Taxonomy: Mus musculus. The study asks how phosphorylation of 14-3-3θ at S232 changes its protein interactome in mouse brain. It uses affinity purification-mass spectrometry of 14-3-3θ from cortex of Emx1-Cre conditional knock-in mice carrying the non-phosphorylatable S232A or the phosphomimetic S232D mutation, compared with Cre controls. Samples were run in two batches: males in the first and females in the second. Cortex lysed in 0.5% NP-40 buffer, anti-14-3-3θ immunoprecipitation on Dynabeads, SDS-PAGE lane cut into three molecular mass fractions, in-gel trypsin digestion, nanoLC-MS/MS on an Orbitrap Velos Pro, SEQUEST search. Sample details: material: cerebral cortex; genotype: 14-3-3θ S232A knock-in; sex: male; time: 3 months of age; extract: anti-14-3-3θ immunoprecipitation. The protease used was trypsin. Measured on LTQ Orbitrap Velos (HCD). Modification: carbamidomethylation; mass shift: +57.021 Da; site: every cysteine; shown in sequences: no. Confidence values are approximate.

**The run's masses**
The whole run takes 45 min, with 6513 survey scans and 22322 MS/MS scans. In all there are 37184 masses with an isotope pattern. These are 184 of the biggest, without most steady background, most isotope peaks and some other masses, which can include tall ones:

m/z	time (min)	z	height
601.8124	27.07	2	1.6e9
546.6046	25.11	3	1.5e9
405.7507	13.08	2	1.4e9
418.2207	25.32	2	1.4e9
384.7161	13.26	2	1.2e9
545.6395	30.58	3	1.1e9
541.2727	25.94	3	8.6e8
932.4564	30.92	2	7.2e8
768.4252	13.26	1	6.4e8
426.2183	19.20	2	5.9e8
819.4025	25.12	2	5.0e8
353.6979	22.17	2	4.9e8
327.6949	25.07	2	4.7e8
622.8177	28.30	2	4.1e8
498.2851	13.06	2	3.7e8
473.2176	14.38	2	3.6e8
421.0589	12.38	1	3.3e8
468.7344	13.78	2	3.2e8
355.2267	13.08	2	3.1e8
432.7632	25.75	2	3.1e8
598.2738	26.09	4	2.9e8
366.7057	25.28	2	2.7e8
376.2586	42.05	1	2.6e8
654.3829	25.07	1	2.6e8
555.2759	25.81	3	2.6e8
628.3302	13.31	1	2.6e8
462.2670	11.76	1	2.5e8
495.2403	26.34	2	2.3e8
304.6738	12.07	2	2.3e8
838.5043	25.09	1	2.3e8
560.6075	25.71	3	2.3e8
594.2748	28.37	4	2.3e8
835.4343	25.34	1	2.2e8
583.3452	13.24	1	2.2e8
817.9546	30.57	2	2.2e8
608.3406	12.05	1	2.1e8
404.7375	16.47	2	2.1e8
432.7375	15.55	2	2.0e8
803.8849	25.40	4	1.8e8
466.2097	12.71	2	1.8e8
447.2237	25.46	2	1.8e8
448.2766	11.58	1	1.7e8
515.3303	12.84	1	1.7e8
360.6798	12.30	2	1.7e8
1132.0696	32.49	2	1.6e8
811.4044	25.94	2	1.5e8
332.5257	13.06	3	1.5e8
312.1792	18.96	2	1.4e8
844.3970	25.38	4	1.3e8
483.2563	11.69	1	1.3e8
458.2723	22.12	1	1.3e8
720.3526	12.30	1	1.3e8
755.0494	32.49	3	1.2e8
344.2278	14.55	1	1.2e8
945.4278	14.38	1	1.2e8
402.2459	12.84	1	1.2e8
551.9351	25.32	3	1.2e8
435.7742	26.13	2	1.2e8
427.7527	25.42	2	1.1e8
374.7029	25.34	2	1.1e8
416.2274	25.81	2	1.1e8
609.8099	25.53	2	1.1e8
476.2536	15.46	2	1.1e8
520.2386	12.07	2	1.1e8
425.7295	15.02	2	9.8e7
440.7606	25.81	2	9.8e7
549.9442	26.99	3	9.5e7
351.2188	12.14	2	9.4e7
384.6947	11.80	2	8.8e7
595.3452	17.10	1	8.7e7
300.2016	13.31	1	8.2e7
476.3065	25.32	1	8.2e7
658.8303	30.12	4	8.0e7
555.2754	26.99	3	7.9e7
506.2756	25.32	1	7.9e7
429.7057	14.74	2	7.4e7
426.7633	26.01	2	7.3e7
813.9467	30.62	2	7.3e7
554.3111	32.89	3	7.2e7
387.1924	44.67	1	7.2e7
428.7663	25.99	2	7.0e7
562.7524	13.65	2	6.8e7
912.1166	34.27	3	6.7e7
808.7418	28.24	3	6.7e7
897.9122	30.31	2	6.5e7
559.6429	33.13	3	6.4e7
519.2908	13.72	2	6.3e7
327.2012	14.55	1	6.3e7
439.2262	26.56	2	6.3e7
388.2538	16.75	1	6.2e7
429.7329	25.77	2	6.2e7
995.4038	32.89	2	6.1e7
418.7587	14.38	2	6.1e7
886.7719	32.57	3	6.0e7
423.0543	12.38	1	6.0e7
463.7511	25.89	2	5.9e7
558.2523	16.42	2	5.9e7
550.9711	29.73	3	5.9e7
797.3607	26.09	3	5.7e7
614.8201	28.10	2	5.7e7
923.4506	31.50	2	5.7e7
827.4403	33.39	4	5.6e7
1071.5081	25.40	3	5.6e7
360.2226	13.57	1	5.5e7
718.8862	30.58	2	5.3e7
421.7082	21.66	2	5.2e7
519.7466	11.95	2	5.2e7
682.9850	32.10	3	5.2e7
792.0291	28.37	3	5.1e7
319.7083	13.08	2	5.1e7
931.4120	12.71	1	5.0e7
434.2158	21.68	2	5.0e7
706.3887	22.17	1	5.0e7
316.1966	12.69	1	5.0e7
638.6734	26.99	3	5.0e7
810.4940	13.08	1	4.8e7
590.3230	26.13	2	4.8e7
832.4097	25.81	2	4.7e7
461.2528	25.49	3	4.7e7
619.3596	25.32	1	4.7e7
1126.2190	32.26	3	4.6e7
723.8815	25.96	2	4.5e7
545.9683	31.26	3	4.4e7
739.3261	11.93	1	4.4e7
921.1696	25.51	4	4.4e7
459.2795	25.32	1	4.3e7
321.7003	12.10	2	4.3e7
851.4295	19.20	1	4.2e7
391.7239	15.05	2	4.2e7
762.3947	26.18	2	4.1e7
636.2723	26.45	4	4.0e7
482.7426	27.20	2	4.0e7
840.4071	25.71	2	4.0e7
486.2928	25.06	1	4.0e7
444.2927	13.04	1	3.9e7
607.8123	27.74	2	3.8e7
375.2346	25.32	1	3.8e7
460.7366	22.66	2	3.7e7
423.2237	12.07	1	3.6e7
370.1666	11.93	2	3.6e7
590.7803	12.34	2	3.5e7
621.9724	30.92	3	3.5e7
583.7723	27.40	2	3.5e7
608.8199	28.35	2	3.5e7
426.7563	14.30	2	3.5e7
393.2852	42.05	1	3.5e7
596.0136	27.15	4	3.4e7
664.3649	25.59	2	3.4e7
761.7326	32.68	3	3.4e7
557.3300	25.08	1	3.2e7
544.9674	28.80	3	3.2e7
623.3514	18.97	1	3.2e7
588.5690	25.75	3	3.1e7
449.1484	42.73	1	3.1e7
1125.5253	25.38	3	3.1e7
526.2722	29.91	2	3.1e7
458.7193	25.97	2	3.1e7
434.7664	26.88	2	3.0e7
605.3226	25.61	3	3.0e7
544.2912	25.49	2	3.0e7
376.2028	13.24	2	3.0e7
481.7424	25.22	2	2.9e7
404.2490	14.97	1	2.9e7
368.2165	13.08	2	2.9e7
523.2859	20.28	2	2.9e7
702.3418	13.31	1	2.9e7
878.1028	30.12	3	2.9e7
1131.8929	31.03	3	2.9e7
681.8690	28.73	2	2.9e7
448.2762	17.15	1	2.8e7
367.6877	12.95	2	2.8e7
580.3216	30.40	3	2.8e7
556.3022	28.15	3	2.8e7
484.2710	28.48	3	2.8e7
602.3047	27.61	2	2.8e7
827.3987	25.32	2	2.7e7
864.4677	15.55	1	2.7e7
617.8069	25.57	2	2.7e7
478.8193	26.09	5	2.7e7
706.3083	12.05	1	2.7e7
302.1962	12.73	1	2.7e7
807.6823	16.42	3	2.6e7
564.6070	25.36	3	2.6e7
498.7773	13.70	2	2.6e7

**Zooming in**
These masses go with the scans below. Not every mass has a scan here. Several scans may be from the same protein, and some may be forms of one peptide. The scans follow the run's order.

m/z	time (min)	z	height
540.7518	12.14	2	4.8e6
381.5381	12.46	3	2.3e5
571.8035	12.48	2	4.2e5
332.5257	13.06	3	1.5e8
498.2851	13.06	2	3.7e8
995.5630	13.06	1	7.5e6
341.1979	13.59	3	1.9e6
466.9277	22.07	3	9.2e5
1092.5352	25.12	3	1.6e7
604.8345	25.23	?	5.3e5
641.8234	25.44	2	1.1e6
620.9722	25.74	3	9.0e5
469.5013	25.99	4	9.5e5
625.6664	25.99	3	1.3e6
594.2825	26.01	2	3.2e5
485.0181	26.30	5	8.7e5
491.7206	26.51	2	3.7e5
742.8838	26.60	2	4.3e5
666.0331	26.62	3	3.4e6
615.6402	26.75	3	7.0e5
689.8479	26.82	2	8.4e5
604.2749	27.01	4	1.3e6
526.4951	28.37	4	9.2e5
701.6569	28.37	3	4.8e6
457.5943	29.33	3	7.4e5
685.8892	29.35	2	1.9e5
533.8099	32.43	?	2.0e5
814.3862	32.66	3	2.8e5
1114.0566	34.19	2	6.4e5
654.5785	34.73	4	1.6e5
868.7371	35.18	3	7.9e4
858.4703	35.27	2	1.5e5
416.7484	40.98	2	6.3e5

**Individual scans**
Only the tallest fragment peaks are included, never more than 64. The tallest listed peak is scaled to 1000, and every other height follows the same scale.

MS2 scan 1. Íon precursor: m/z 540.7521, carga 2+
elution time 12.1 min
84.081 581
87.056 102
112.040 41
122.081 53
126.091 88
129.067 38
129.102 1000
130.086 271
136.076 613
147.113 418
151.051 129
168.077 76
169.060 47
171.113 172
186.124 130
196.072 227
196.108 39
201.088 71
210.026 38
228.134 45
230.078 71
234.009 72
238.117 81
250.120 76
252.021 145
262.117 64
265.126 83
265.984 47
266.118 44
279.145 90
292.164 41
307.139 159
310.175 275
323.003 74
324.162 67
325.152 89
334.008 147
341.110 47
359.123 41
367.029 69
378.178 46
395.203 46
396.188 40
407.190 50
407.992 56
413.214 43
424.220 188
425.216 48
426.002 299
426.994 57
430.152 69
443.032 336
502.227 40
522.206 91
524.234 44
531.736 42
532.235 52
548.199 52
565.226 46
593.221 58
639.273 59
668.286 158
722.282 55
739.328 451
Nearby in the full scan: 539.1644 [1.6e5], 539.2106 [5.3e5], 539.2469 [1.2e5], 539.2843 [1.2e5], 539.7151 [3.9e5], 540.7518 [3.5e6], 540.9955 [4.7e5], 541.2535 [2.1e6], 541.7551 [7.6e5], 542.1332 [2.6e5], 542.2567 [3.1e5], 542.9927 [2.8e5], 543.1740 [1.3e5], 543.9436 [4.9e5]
Possible peptides:
1) [+42.0106]-NGKAEDNYK	0.90
Peak assignments: 84.081 is imm K-NH3, 87.056 is imm N, 129.067 is a1, 129.102 is y1-H2O, 130.086 is y1-NH3, 136.076 is imm Y, 147.113 is y1, 196.072 is b2-H2O, 292.164 is y2-H2O, 310.175 is y2, 324.162 is b3-H2O, 325.152 is b3-NH3, 395.203 is b4-H2O, 396.188 is b4-NH3, 407.190 is y3-NH3, 413.214 is b4, 424.220 is y3, 532.235 is precursor-NH3 2+, 639.273 is b6-H2O, 668.286 is y5, 739.328 is y6

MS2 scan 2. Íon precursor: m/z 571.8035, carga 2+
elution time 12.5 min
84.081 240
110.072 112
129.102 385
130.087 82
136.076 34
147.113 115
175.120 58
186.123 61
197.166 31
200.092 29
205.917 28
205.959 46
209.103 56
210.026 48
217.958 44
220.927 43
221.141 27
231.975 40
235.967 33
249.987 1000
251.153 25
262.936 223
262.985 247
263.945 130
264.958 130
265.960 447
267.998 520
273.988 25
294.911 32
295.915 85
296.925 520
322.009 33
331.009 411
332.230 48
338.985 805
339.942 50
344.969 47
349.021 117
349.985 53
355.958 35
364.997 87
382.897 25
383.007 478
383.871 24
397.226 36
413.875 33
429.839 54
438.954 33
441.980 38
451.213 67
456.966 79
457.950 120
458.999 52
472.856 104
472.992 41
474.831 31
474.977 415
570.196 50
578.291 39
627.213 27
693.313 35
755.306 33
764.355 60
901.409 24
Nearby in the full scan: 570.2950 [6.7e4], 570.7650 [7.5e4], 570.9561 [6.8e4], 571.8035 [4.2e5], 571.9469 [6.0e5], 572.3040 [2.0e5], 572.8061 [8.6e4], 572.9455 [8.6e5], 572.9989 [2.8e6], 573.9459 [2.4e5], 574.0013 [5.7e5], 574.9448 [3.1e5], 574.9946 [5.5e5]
Possible peptides:
1) KIHADMDGKK	0.90
From: PH and SEC7 domain-containing protein 3 (Psd3, Q2PFD7)
Peak assignments: 84.081 is imm K-NH3, 110.072 is imm H, 129.102 is y1-H2O, 130.087 is y1-NH3, 147.113 is y1, 332.230 is y3, 451.213 is y8 2+, 578.291 is y5, 693.313 is y6, 764.355 is y7, 901.409 is y8

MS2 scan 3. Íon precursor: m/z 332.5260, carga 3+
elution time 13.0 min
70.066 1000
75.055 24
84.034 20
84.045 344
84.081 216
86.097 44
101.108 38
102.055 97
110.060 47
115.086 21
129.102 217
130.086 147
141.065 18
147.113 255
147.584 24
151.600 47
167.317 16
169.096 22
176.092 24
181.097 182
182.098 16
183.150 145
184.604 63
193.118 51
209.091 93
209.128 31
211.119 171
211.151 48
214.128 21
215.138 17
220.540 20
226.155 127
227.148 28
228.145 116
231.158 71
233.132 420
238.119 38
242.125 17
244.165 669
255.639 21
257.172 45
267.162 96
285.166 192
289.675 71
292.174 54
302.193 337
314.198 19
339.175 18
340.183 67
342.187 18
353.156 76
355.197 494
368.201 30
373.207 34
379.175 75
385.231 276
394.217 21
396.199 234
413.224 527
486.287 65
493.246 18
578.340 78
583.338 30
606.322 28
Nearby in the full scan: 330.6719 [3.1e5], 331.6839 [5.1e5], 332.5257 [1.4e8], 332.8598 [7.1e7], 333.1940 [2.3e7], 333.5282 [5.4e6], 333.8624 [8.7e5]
Possible peptides:
1) ARGQPLEPK	0.99
Peak assignments: 70.066 is imm P, 84.045 is imm E-H2O, 84.081 is imm K-NH3, 86.097 is imm L/I, 101.108 is imm K, 102.055 is imm E, 129.102 is y1-H2O, 130.086 is y1-NH3, 147.113 is y1, 211.119 is b2-NH3, 214.128 is internal RG, 226.155 is y2-H2O, 228.145 is b2, 244.165 is y2, 255.639 is b5 2+, 257.172 is a3, 285.166 is b3, 292.174 is y5 2+, 340.183 is internal PLE, 342.187 is internal RGQ, 355.197 is y3-H2O, 373.207 is y3, 385.231 is a4, 396.199 is b4-NH3, 413.224 is b4, 486.287 is y4, 493.246 is b5-NH3, 583.338 is y5

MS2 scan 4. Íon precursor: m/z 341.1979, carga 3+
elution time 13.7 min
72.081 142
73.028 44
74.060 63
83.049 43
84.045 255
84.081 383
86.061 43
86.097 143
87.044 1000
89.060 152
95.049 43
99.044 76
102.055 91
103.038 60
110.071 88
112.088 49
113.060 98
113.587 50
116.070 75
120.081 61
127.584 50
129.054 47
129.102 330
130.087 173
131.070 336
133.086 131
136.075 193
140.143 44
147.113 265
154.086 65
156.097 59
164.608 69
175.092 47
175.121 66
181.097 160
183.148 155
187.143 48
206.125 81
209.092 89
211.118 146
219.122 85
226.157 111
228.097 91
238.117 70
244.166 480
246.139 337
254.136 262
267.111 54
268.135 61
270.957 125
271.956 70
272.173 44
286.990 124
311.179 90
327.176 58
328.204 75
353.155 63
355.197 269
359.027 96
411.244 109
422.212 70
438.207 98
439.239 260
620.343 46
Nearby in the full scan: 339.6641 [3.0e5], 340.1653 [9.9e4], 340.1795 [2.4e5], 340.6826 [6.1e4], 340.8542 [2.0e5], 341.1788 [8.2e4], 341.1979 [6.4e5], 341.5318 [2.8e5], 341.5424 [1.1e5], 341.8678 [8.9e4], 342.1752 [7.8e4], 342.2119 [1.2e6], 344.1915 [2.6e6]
Compared with scan 3, the neutral mass is about 26.02 Da heavier. Recurring here: that scan's y1 and y2. Moved by the same mass: that scan's b3 to 311.179, b4 to 439.239.
Possible peptides:
1) [+26.0157]-ARGQPLEPK	0.70
2) another sequence or form	0.30
Peak assignments: 74.060 is y1 2+, 84.045 is imm E-H2O, 84.081 is imm K-NH3, 86.097 is imm L/I, 102.055 is imm E, 112.088 is imm R-NH3, 127.584 is b2 2+, 129.102 is y1-H2O, 130.087 is y1-NH3, 147.113 is y1, 156.097 is b3 2+, 211.118 is b4-H2O 2+, 226.157 is y2-H2O, 244.166 is y2, 311.179 is b3, 355.197 is y3-H2O, 411.244 is a4, 422.212 is b4-NH3, 439.239 is b4

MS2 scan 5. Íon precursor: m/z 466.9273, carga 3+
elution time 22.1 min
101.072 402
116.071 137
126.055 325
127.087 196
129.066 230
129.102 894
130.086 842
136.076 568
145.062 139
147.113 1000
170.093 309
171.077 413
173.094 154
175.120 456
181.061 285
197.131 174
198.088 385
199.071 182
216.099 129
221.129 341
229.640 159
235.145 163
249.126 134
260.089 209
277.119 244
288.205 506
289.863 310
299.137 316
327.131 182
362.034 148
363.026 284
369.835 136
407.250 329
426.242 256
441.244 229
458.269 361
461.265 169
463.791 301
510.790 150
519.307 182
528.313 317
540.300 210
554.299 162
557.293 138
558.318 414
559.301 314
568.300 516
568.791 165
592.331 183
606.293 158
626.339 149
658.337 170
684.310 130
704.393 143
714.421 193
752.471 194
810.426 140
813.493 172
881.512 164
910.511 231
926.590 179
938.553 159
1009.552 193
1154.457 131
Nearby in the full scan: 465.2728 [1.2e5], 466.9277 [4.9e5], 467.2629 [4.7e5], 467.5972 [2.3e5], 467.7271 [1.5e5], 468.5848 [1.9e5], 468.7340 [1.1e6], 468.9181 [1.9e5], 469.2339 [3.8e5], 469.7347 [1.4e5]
Possible peptides:
1) QSGAELVRPGASVK	0.99
From: Igh protein (Igh, Q505N9)
Peak assignments: 101.072 is a1, 129.102 is y1-H2O, 130.086 is y1-NH3, 147.113 is y1, 198.088 is b2-H2O, 199.071 is b2-NH3, 216.099 is b2, 327.131 is b4-NH3, 407.250 is y8 2+, 461.265 is y5, 463.791 is y9 2+, 519.307 is y10-H2O 2+, 528.313 is y10 2+, 558.318 is y6, 568.300 is b12-H2O 2+, 568.791 is b12-NH3 2+, 592.331 is y12 2+, 714.421 is y7, 813.493 is y8, 926.590 is y9

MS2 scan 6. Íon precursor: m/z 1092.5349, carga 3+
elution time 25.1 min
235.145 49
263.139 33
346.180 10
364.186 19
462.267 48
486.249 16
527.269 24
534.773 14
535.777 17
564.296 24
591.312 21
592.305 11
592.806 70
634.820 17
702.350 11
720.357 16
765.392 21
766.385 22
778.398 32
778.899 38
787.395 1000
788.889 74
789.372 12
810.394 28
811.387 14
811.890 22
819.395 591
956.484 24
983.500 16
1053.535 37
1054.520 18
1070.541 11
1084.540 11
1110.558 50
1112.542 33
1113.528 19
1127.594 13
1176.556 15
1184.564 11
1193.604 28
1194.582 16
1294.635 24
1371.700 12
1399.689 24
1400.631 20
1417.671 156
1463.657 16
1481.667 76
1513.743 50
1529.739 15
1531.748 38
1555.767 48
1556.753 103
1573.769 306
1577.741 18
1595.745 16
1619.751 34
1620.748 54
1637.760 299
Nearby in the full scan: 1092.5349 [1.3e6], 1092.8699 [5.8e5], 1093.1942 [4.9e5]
Possible peptides: no confident match

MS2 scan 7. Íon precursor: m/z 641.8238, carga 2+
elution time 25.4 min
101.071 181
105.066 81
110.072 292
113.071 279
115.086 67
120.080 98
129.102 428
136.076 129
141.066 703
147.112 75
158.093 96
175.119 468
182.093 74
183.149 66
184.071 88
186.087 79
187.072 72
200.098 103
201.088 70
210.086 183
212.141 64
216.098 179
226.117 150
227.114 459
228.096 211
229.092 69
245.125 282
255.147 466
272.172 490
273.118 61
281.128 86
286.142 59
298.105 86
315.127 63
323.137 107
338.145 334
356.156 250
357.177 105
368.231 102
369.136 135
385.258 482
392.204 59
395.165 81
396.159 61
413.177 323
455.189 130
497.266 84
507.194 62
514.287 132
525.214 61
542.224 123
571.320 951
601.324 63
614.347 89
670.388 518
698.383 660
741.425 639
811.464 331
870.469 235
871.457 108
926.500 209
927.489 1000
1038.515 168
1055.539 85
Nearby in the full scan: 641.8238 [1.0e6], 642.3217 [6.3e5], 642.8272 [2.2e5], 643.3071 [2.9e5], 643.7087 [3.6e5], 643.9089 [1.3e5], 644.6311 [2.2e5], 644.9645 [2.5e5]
Possible peptides:
1) [+26.0157]-GGSQGEAVGELPR	0.90
From: 2',3'-cyclic-nucleotide 3'-phosphodiesterase (Cnp, P16330)
Peak assignments: 101.071 is imm Q, 113.071 is a2, 141.066 is b2, 158.093 is y1-NH3, 175.119 is y1, 186.087 is internal QG, 187.072 is internal GE, 201.088 is internal EA, 210.086 is b3-H2O, 216.098 is internal SQ, 228.096 is b3, 255.147 is y2-NH3, 272.172 is y2, 273.118 is internal GSQ, 286.142 is internal VGE, 315.127 is internal QGE, 338.145 is b4-H2O, 356.156 is b4, 357.177 is internal GEAV, 368.231 is y3-NH3, 385.258 is y3, 395.165 is b5-H2O, 413.177 is b5, 542.224 is b6, 571.320 is y5, 670.388 is y6, 741.425 is y7, 870.469 is y8, 927.489 is y9, 1038.515 is y10-NH3, 1055.539 is y10

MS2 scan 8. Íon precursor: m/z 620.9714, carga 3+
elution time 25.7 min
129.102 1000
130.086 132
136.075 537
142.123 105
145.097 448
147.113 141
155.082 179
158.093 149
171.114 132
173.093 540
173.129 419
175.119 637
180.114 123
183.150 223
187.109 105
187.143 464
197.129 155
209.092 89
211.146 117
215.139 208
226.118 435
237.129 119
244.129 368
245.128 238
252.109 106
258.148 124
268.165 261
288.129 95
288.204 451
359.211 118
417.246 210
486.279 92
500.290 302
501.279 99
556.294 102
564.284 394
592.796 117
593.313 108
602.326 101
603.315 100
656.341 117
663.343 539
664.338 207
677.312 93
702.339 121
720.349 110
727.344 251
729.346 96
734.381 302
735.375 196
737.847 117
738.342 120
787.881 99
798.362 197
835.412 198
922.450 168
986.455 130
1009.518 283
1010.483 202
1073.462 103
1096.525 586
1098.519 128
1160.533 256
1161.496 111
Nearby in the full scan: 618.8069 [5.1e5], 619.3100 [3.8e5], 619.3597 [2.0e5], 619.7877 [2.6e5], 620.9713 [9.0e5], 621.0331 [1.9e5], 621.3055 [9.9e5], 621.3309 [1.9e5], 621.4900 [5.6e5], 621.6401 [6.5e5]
Possible peptides:
1) ATLTADKSSSTAYM[+15.9949]ELR	0.99
From: a variant or close relative of MAb 31C6 heavy chain (HC, A0A0B6VMB2)
Peak assignments: 136.075 is imm Y, 145.097 is a2, 155.082 is b2-H2O, 158.093 is y1-NH3, 173.093 is b2, 175.119 is y1, 268.165 is b3-H2O, 288.204 is y2, 417.246 is y3, 564.284 is y4, 663.343 is y5-CH4SO, 702.339 is y12 2+, 727.344 is y5, 729.346 is y13-NH3 2+, 734.381 is y6-CH4SO, 737.847 is y13 2+, 986.455 is y8, 1096.525 is y10-CH4SO, 1160.533 is y10

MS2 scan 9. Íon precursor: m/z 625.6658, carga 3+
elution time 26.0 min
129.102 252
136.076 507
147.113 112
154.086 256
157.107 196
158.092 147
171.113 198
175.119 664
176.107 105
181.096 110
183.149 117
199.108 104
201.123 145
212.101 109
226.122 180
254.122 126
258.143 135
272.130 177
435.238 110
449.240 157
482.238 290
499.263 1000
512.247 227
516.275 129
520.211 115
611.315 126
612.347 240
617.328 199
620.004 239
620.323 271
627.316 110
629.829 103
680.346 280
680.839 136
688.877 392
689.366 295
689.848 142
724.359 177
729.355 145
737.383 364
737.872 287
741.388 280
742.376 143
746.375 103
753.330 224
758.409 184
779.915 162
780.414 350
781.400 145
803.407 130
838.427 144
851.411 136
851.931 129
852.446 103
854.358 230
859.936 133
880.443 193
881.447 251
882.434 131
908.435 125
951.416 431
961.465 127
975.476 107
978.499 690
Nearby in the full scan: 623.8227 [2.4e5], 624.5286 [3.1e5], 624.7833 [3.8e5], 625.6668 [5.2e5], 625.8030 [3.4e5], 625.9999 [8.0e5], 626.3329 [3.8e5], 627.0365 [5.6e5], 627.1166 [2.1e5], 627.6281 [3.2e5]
Possible peptides:
1) RNLDIERPTYTNLNR	0.99
From: Tubulin alpha-1A chain (Tuba1a, P68369) (or a close relative)
Peak assignments: 136.076 is imm Y, 157.107 is y1-H2O, 158.092 is y1-NH3, 171.113 is internal PT-CO, 175.119 is y1, 181.096 is internal PT-H2O, 199.108 is internal PT, 254.122 is b2-NH3, 272.130 is y2-NH3, 449.240 is b7 2+, 482.238 is b4-NH3, 499.263 is b4, 612.347 is b5, 617.328 is y5, 629.829 is b10 2+, 680.346 is b11 2+, 688.877 is y11 2+, 724.359 is b6-NH3, 737.383 is b12 2+, 737.872 is y12-NH3 2+, 741.388 is b6, 746.375 is y12 2+, 780.414 is y6, 859.936 is y14 2+, 881.447 is y7, 961.465 is y8-NH3, 978.499 is y8

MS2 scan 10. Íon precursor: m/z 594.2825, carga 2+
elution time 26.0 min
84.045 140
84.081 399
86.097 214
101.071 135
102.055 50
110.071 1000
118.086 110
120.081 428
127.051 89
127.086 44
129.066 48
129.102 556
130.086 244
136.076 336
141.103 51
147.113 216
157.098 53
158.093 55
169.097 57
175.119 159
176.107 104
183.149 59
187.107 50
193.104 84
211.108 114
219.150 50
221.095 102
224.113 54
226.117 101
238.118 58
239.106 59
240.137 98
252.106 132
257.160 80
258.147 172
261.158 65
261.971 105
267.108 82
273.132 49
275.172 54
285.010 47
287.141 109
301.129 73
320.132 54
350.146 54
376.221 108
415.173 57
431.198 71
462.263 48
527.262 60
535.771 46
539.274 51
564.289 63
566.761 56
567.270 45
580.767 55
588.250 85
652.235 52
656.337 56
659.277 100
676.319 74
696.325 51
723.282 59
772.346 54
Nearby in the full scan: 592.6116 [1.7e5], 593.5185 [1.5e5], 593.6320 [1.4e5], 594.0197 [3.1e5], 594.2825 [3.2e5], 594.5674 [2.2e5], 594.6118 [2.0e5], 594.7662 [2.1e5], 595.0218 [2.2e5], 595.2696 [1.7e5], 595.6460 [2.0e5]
Possible peptides: no peptide assigned

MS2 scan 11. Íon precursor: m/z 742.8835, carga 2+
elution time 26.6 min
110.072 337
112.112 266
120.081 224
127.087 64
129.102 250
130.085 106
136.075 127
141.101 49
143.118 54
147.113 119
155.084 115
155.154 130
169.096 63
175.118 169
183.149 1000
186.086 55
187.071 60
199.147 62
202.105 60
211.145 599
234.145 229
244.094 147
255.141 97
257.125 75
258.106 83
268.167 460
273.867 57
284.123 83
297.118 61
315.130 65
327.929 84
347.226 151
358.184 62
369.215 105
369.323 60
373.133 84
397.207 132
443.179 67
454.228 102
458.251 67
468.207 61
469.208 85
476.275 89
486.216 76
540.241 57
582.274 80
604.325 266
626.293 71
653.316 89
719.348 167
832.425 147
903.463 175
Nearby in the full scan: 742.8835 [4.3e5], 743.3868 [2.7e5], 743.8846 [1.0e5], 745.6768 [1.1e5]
Possible peptides:
1) [+26.0157]-LAGEGQAIDGAELSK	0.90
From: WD repeat-containing protein 37 (Wdr37, Q8CBE3)
Peak assignments: 112.112 is a1, 129.102 is y1-H2O, 130.085 is y1-NH3, 147.113 is y1, 183.149 is a2, 186.086 is internal GQ, 187.071 is internal GE, 211.145 is b2, 234.145 is y2, 244.094 is internal GEG, 257.125 is internal GQA, 258.106 is internal AGE, 268.167 is b3, 297.118 is internal EGQ-H2O, 315.130 is internal EGQ, 347.226 is y3, 369.215 is a4, 373.133 is internal DGAE, 397.207 is b4, 454.228 is b5, 476.275 is y4, 604.325 is y6, 653.316 is b7, 719.348 is y7, 832.425 is y8, 903.463 is y9

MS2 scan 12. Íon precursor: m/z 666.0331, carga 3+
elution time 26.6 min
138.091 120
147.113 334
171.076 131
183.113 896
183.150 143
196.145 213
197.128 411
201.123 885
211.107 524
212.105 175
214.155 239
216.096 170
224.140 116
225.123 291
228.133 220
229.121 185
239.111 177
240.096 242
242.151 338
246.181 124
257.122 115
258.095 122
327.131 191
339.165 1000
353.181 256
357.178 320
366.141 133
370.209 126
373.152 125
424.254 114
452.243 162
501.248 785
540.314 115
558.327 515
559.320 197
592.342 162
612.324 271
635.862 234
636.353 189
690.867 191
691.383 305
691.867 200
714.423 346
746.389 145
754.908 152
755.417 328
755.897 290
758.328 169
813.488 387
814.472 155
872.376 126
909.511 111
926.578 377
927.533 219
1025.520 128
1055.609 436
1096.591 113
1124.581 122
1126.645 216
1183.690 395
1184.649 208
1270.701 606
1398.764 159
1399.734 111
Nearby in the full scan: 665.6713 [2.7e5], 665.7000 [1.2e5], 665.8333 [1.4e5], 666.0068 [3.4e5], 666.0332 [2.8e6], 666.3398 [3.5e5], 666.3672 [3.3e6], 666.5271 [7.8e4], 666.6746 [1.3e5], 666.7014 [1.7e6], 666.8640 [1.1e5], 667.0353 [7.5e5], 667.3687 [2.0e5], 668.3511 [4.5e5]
Relative to scan 5, this peptide measures about 597.32 Da heavier. Shared peaks include scan 5's y1, y6, y7, y8, y9 and y12 2+.
Possible peptides:
1) EVQLQQSGAELVRPGASVK	0.99
From: Igh protein (Igh, Q505N9)
Peak assignments: 147.113 is y1, 201.123 is a2, 211.107 is b2-H2O, 214.155 is internal QL-CO, 216.096 is internal QS, 228.133 is internal VQ, 229.121 is b2, 242.151 is internal QL, 246.181 is y2, 257.122 is internal QQ, 339.165 is b3-H2O, 357.178 is b3, 370.209 is internal QLQ, 452.243 is b4-H2O, 540.314 is y6-H2O, 558.327 is y6, 592.342 is y12 2+, 635.862 is y13 2+, 691.383 is y14-NH3 2+, 714.423 is y7, 754.908 is y15-H2O 2+, 755.417 is y15-NH3 2+, 813.488 is y8, 926.578 is y9, 1055.609 is y10, 1126.645 is y11, 1183.690 is y12, 1270.701 is y13, 1398.764 is y14

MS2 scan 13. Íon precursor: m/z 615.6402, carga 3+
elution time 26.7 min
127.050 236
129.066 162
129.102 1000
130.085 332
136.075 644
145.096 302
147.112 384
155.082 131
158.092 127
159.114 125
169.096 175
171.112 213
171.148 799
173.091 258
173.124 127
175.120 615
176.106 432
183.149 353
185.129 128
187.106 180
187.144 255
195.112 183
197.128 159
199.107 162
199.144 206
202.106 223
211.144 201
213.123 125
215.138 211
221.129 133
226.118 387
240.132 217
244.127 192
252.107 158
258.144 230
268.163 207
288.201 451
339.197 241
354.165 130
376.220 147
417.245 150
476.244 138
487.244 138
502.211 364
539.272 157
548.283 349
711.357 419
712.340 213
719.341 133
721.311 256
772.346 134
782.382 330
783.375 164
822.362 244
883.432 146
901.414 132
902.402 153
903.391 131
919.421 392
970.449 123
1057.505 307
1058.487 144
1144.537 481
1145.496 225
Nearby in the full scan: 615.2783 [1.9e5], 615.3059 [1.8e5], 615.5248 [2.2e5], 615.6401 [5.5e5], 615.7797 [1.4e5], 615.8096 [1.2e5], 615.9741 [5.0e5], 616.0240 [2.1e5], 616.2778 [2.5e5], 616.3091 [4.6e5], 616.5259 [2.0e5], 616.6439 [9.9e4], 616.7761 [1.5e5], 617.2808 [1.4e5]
Compared with scan 8, the neutral mass is about 15.99 Da lighter. Shared peaks include that scan's b2, y1, y2 and y3. Shifted by that mass: scan 8's y4 to 548.283, y5 to 711.357, y8 to 970.449, y10 to 1144.537.
Possible peptides:
1) ATLTADKSSSTAYMELR	0.99
From: a variant or close relative of MAb 31C6 heavy chain (HC, A0A0B6VMB2)
Peak assignments: 136.075 is imm Y, 145.096 is a2, 155.082 is b2-H2O, 158.092 is y1-NH3, 173.091 is b2, 175.120 is y1, 268.163 is b3-H2O, 288.201 is y2, 417.245 is y3, 548.283 is y4, 711.357 is y5, 782.382 is y6, 883.432 is y7, 970.449 is y8, 1057.505 is y9, 1144.537 is y10

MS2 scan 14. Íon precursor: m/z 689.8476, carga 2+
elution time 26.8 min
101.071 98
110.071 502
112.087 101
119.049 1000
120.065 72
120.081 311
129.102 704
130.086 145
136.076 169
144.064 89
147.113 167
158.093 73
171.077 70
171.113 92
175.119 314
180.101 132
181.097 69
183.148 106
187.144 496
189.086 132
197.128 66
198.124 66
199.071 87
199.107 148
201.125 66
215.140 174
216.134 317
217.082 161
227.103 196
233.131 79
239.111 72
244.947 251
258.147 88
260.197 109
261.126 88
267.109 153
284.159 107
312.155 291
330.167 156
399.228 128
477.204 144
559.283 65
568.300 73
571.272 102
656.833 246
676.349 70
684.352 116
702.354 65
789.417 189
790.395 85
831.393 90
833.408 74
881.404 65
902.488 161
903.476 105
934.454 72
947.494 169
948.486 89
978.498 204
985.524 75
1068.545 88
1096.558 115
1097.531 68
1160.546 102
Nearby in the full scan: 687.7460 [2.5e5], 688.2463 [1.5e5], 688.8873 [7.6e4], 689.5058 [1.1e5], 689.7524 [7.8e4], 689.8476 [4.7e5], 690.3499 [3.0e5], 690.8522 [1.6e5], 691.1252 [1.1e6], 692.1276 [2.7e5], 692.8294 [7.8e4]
Possible peptides:
1) DTLM[+15.9949]ISRTPEVT	0.99
Peak assignments: 112.087 is imm R-NH3, 120.065 is y1, 189.086 is a2, 199.071 is b2-H2O, 201.125 is y2-H2O, 217.082 is b2, 312.155 is b3-H2O, 330.167 is b3, 477.204 is b4, 684.352 is y6-H2O, 789.417 is y7, 833.408 is b7, 902.488 is y8, 934.454 is b8, 985.524 is y9-CH4SO, 1096.558 is b10-CH4SO, 1160.546 is b10

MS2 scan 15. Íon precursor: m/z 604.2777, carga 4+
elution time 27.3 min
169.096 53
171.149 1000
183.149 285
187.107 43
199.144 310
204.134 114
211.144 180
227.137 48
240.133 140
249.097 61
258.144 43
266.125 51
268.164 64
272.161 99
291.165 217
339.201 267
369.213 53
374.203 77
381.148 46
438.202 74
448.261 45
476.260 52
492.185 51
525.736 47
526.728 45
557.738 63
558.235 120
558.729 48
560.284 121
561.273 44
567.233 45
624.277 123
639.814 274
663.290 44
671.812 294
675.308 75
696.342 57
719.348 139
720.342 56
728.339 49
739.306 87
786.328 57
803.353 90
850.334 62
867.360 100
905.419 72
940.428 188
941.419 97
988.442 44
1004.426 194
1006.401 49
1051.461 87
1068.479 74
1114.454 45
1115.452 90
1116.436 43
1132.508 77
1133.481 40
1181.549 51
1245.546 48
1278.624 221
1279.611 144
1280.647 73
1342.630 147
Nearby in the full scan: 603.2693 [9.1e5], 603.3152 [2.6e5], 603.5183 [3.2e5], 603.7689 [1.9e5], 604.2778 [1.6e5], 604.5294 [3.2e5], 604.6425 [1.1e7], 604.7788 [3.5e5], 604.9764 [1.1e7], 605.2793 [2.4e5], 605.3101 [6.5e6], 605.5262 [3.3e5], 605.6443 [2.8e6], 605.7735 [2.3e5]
Possible peptides: no reliable match

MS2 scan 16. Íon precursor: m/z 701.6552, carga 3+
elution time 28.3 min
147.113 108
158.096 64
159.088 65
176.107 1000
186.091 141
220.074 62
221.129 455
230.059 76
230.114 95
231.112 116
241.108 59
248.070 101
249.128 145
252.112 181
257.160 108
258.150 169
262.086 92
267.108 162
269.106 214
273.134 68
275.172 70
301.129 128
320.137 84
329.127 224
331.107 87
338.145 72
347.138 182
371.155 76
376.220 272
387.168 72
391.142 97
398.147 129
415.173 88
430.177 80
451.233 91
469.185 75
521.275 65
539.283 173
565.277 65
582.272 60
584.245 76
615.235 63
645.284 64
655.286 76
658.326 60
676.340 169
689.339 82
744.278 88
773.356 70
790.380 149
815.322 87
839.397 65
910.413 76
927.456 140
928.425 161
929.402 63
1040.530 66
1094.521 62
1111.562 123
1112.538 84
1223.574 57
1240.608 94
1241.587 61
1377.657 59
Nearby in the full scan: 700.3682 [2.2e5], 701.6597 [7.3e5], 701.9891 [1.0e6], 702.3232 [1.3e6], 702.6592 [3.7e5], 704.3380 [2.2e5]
Possible peptides:
1) FTCSVMHEALHNHYTQK	0.99
Peak assignments: 147.113 is y1, 221.129 is a2, 231.112 is b2-H2O, 249.128 is b2, 257.160 is y2-H2O, 275.172 is y2, 320.137 is internal HEA-H2O, 329.127 is internal CSV-H2O, 338.145 is internal HEA, 347.138 is internal CSV, 376.220 is y3, 391.142 is b3-H2O, 398.147 is internal MHE, 415.173 is internal NHY, 451.233 is internal HEAL, 469.185 is internal MHEA, 521.275 is y4-H2O, 539.283 is y4, 658.326 is y5-H2O, 676.340 is y5, 689.339 is y11 2+, 773.356 is y6-NH3, 790.380 is y6, 839.397 is y14-NH3 2+, 910.413 is y7-NH3, 1040.530 is y8, 1111.562 is y9, 1223.574 is y10-NH3, 1240.608 is y10, 1377.657 is y11

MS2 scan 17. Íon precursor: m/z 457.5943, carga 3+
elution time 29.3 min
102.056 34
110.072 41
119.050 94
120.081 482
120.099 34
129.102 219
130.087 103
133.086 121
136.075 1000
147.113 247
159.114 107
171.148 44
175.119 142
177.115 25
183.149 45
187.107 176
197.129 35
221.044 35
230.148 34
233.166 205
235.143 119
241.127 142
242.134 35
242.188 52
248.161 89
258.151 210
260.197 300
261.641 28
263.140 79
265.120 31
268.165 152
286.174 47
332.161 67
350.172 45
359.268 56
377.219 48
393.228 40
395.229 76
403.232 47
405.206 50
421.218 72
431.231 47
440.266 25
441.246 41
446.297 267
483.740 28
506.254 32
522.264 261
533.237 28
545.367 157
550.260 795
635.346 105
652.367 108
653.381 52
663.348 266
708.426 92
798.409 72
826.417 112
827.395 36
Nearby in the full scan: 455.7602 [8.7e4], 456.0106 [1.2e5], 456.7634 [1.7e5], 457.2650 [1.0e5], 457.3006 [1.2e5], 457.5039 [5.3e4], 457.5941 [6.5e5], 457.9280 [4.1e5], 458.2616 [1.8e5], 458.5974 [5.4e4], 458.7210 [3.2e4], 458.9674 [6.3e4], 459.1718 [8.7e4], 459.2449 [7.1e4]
Possible peptides:
1) TRYEIYVSVLK	0.99
From: PH and SEC7 domain-containing protein 3 (Psd3, Q2PFD7)
Peak assignments: 102.056 is imm E, 129.102 is y1-H2O, 130.087 is y1-NH3, 136.075 is imm Y, 147.113 is y1, 159.114 is internal VS-CO, 187.107 is internal VS, 235.143 is internal YV-CO, 241.127 is b2-NH3, 242.188 is y2-H2O, 258.151 is b2, 260.197 is y2, 263.140 is internal YV, 268.165 is internal VSV-H2O, 286.174 is internal VSV, 332.161 is internal YVS-H2O, 350.172 is internal YVS, 359.268 is y3, 393.228 is a3, 421.218 is b3, 446.297 is y4, 522.264 is a4, 533.237 is b4-NH3, 545.367 is y5, 550.260 is b4, 635.346 is a5, 663.348 is b5, 708.426 is y6, 798.409 is a6, 826.417 is b6

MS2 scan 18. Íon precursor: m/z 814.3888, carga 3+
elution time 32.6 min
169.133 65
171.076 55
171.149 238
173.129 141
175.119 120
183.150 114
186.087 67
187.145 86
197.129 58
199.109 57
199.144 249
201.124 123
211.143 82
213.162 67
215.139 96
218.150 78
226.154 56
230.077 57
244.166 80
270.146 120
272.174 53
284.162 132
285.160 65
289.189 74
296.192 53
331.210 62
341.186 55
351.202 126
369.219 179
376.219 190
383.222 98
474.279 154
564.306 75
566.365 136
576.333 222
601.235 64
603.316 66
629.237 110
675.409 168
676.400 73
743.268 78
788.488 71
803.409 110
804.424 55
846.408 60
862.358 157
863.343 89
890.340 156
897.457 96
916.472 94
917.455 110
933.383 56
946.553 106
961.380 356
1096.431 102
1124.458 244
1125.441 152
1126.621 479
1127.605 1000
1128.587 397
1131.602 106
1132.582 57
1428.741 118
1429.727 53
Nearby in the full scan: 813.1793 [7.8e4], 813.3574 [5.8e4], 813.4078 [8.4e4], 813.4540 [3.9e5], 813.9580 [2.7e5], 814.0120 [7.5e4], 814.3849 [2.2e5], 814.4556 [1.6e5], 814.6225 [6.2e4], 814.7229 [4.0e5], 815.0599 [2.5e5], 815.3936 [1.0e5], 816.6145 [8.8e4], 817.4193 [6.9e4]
Possible peptides:
1) YDYDWFAYWGQGTLVTVSAAK	0.99
From: Ig-like domain-containing protein (Q9D8L4)
Peak assignments: 201.124 is y2-NH3, 218.150 is y2, 289.189 is y3, 376.219 is y4, 576.333 is y6, 675.409 is y7, 743.268 is b5, 788.488 is y8, 890.340 is b6, 933.383 is a7, 946.553 is y10, 961.380 is b7, 1124.458 is b8

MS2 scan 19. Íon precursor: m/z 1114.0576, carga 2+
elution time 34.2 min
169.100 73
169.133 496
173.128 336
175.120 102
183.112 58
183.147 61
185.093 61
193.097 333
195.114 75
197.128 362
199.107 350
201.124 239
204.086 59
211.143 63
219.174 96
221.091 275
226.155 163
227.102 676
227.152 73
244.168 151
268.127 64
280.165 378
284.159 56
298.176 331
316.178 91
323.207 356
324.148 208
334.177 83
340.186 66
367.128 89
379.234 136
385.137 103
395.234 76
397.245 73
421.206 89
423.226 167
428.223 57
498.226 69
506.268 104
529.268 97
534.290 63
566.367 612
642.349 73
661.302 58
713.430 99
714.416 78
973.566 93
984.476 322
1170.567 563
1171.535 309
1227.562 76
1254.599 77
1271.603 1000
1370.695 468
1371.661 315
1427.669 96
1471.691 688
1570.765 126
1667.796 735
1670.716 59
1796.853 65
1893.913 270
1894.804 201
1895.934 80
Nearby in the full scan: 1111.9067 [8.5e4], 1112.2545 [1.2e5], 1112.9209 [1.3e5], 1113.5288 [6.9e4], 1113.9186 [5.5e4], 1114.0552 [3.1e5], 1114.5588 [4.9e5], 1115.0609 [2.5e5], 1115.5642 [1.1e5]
Possible peptides: none found

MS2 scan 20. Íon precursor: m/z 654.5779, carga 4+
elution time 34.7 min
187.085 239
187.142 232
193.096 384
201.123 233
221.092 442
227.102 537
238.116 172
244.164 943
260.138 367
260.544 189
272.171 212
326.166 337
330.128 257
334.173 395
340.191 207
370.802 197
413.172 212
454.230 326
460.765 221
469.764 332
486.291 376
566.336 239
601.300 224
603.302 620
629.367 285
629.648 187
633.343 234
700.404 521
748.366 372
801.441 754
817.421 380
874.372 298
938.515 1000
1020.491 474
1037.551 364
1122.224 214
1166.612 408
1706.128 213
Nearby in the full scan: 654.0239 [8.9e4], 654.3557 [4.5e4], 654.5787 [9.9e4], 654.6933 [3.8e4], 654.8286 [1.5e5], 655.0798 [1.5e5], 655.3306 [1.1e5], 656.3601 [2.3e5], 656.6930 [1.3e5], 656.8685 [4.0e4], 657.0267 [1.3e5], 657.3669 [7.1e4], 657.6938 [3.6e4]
Possible peptides:
1) PEVQFSWFVDDVEVHTAQTKPR	0.99
From: MAb 31C6 heavy chain (HC, A0A0B6VMB2)
Peak assignments: 227.102 is b2, 272.171 is y2, 326.166 is b3, 330.128 is internal VDD, 454.230 is b4, 460.765 is y8-H2O 2+, 469.764 is y8 2+, 601.300 is b5, 629.367 is y5, 633.343 is y11 2+, 700.404 is y6, 748.366 is y13 2+, 801.441 is y7, 938.515 is y8, 1166.612 is y10

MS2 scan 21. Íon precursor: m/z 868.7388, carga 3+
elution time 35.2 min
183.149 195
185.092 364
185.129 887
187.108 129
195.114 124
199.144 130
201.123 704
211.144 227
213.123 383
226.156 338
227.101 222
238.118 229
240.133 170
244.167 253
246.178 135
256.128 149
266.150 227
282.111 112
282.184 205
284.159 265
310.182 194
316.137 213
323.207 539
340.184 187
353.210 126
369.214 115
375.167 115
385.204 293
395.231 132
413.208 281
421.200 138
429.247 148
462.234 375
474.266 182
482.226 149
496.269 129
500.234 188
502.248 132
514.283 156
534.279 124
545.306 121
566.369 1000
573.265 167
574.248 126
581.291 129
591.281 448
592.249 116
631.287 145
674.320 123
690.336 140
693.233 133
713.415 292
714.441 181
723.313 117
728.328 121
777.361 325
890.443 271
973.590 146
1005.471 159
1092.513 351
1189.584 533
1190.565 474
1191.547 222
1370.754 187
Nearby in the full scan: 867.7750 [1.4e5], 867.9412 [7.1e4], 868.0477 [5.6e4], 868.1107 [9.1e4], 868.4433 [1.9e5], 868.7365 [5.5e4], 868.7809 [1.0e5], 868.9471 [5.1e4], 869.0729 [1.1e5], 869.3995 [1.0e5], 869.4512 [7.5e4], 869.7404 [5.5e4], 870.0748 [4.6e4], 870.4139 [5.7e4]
Possible peptides: no peptide assigned

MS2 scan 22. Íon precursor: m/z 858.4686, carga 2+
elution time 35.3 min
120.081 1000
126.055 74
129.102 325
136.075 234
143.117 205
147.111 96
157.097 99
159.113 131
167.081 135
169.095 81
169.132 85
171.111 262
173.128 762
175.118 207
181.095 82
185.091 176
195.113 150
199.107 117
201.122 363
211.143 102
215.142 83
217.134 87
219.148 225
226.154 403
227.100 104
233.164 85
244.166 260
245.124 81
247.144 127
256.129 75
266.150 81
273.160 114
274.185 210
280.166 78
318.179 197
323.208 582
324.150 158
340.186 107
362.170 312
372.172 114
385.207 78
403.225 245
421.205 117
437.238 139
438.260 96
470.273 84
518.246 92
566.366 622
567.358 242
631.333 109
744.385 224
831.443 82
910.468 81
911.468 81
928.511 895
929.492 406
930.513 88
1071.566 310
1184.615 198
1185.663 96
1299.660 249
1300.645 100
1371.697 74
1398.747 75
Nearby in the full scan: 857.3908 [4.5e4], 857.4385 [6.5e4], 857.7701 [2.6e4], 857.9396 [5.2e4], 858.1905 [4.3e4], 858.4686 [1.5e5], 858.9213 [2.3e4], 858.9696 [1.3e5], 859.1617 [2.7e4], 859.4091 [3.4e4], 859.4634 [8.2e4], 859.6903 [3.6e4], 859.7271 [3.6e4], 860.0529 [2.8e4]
Possible peptides:
1) AVFVDLE[+14.0157]PTVIDEVR	0.90
From: Tubulin alpha-1A chain (Tuba1a, P68369) (or a close relative)
Peak assignments: 120.081 is imm F, 143.117 is a2, 171.111 is b2, 175.118 is y1, 274.185 is y2, 318.179 is b3, 362.170 is internal FVD, 372.172 is internal DLE[+14.0157], 403.225 is y3, 518.246 is y4, 631.333 is y5, 831.443 is y7, 911.468 is y8-NH3, 928.511 is y8, 1071.566 is y9, 1299.660 is y11, 1398.747 is y12

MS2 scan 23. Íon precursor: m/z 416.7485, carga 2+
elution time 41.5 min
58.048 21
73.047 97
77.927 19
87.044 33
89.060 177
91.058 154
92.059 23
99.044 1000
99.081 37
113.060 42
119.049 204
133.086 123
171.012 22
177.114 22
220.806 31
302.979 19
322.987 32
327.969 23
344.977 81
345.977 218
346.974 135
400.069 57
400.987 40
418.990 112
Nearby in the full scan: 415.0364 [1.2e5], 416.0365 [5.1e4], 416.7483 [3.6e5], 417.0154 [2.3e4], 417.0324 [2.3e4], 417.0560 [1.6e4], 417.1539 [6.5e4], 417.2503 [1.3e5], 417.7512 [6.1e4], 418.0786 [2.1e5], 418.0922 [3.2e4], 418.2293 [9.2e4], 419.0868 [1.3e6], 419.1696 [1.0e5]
Possible peptides: no reliable match

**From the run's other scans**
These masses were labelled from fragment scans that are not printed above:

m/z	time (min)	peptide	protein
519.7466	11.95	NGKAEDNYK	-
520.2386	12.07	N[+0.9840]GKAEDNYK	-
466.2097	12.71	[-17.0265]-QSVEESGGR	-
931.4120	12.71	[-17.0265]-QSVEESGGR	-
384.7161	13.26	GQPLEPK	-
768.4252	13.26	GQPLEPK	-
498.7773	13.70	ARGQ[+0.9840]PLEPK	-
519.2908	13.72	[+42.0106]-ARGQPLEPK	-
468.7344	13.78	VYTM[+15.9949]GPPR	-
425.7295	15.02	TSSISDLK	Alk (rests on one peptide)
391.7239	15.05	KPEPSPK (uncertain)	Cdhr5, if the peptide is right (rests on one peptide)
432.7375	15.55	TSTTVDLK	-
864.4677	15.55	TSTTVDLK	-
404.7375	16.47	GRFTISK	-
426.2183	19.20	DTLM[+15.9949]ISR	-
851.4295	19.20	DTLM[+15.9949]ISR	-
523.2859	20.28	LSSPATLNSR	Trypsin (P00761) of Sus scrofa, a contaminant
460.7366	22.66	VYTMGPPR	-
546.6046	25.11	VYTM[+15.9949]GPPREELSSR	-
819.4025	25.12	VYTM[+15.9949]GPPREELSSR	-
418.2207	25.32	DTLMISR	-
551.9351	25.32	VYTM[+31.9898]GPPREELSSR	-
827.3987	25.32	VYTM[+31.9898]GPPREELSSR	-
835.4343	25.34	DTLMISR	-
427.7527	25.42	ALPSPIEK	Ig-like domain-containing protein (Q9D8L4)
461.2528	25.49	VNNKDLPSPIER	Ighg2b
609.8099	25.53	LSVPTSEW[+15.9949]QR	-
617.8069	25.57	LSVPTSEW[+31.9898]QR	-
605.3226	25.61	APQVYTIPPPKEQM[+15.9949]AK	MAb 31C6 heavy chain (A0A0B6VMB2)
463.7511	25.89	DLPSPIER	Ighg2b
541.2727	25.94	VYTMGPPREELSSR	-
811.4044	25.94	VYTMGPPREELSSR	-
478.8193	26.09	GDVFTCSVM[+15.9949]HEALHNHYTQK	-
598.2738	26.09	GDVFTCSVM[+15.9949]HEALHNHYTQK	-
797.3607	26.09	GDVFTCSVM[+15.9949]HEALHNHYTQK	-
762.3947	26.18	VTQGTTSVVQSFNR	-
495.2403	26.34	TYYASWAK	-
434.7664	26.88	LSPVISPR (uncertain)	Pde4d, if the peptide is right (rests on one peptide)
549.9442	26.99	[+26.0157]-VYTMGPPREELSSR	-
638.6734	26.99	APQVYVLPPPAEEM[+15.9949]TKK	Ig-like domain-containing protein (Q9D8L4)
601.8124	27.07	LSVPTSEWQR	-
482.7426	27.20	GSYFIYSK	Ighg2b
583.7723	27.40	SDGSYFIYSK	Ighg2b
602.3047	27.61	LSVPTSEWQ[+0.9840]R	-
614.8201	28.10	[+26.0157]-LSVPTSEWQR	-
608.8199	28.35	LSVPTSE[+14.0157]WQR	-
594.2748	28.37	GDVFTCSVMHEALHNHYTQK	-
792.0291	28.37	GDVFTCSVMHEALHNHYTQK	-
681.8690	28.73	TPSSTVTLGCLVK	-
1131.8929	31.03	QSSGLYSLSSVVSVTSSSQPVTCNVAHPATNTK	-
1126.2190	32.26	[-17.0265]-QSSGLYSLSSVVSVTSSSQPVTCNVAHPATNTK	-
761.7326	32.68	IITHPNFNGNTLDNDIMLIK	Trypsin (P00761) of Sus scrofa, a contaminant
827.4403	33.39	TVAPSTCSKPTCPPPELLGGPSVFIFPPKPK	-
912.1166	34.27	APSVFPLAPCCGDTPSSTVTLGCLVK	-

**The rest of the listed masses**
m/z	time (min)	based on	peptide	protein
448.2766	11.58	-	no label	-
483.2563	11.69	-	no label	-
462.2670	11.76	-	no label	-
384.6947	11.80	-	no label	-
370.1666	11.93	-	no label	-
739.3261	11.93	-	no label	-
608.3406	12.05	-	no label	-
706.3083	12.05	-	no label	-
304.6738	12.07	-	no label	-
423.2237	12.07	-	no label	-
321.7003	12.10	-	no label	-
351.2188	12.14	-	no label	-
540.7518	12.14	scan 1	[+42.0106]-NGKAEDNYK	-
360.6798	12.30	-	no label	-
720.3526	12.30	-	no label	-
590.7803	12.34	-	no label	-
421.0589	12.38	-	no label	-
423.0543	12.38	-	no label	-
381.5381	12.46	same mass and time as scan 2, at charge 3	KIHADMDGKK	Psd3
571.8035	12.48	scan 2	KIHADMDGKK	Psd3
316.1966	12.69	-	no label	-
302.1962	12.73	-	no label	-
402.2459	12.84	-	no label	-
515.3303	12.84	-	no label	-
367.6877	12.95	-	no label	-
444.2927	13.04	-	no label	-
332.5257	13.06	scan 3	ARGQPLEPK	-
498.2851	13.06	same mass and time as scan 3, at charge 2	ARGQPLEPK	-
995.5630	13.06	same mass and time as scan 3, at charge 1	ARGQPLEPK	-
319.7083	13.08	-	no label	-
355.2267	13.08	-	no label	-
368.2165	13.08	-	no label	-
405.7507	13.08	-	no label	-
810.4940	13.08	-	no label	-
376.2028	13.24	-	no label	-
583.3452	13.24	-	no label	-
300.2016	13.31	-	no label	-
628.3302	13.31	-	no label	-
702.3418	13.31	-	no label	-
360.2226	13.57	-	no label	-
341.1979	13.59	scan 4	[+26.0157]-ARGQPLEPK (uncertain)	-
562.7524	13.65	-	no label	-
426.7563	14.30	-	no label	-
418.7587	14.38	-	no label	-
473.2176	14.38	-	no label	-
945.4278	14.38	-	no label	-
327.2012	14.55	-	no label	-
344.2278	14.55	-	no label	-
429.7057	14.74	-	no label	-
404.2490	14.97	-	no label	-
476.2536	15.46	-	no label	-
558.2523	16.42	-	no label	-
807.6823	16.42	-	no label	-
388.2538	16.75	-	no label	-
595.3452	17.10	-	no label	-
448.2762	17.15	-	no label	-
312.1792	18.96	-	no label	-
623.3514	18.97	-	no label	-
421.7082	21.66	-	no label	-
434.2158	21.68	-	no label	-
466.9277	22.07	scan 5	QSGAELVRPGASVK	Igh
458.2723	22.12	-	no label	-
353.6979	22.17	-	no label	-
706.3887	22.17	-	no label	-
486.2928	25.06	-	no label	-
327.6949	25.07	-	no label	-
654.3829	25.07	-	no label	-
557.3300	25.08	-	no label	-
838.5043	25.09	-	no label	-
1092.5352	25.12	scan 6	no label	-
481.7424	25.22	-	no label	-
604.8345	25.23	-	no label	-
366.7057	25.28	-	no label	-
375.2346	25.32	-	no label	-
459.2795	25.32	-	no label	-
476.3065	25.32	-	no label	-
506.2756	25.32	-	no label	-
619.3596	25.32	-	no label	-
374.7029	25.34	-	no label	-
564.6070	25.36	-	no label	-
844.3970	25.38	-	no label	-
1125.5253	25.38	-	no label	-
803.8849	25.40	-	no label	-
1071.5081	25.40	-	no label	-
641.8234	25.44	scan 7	[+26.0157]-GGSQGEAVGELPR	Cnp
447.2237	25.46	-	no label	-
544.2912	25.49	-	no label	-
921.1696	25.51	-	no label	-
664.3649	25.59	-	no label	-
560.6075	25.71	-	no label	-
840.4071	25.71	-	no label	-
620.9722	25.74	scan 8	ATLTADKSSSTAYM[+15.9949]ELR	a variant or close relative of MAb 31C6 heavy chain (A0A0B6VMB2)
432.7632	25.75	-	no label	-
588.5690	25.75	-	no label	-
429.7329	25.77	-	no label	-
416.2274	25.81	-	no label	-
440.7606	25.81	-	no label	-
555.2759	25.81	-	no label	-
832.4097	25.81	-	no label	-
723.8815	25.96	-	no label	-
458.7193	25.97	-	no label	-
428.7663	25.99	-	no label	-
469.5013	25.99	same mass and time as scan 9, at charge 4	RNLDIERPTYTNLNR	Tuba1a (or a close relative)
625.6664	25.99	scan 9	RNLDIERPTYTNLNR	Tuba1a (or a close relative)
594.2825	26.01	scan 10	no label	-
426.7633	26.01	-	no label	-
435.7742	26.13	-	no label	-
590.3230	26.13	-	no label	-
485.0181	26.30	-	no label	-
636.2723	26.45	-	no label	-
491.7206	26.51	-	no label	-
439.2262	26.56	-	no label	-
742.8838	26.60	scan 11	[+26.0157]-LAGEGQAIDGAELSK	Wdr37
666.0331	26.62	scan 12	EVQLQQSGAELVRPGASVK	Igh
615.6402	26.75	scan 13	ATLTADKSSSTAYMELR	a variant or close relative of MAb 31C6 heavy chain (A0A0B6VMB2)
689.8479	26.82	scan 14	DTLM[+15.9949]ISRTPEVT	-
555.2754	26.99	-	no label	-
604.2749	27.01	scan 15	no label	-
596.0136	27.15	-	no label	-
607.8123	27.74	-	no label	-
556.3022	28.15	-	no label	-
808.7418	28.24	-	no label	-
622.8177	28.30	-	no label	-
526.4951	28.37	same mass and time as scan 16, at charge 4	FTCSVMHEALHNHYTQK	-
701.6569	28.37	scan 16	FTCSVMHEALHNHYTQK	-
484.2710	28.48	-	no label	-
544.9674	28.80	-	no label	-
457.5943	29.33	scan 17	TRYEIYVSVLK	Psd3
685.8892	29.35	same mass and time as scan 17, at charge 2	TRYEIYVSVLK	Psd3
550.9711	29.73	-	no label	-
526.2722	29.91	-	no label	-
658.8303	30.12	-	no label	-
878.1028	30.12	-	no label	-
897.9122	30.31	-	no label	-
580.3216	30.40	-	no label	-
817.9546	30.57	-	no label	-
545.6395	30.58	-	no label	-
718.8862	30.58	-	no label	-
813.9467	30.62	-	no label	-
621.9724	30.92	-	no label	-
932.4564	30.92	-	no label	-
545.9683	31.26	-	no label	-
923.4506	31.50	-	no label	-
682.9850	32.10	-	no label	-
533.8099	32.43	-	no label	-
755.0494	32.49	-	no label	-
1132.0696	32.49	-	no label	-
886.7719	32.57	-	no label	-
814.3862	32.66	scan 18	YDYDWFAYWGQGTLVTVSAAK	Ig-like domain-containing protein (Q9D8L4)
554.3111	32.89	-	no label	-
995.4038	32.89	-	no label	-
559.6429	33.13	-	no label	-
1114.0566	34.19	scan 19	no label	-
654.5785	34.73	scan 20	PEVQFSWFVDDVEVHTAQTKPR	MAb 31C6 heavy chain (A0A0B6VMB2)
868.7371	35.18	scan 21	no label	-
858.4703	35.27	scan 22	AVFVDLE[+14.0157]PTVIDEVR	Tuba1a (or a close relative)
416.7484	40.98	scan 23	no label	-
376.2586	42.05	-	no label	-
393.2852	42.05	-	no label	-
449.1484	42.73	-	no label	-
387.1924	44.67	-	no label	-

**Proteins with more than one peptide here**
- Scans 2 and 17: 2 peptides of PH and SEC7 domain-containing protein 3 (Psd3, Q2PFD7). These scans cover residues 784-793 and 968-978 of its 1037 residues.
- Scans 5 and 12: 2 peptides of Igh protein (Igh, Q505N9). These scans cover residues 20-38 of its 468 residues.
- Scans 8, 13 and 20: 2 peptides of MAb 31C6 heavy chain (HC, A0A0B6VMB2) or of its close relatives.
- Scans 9 and 22: 2 peptides of Tubulin alpha-1A chain (Tuba1a, P68369). These scans cover residues 65-79 and 215-229 of its 451 residues. Each could also come from a close relative.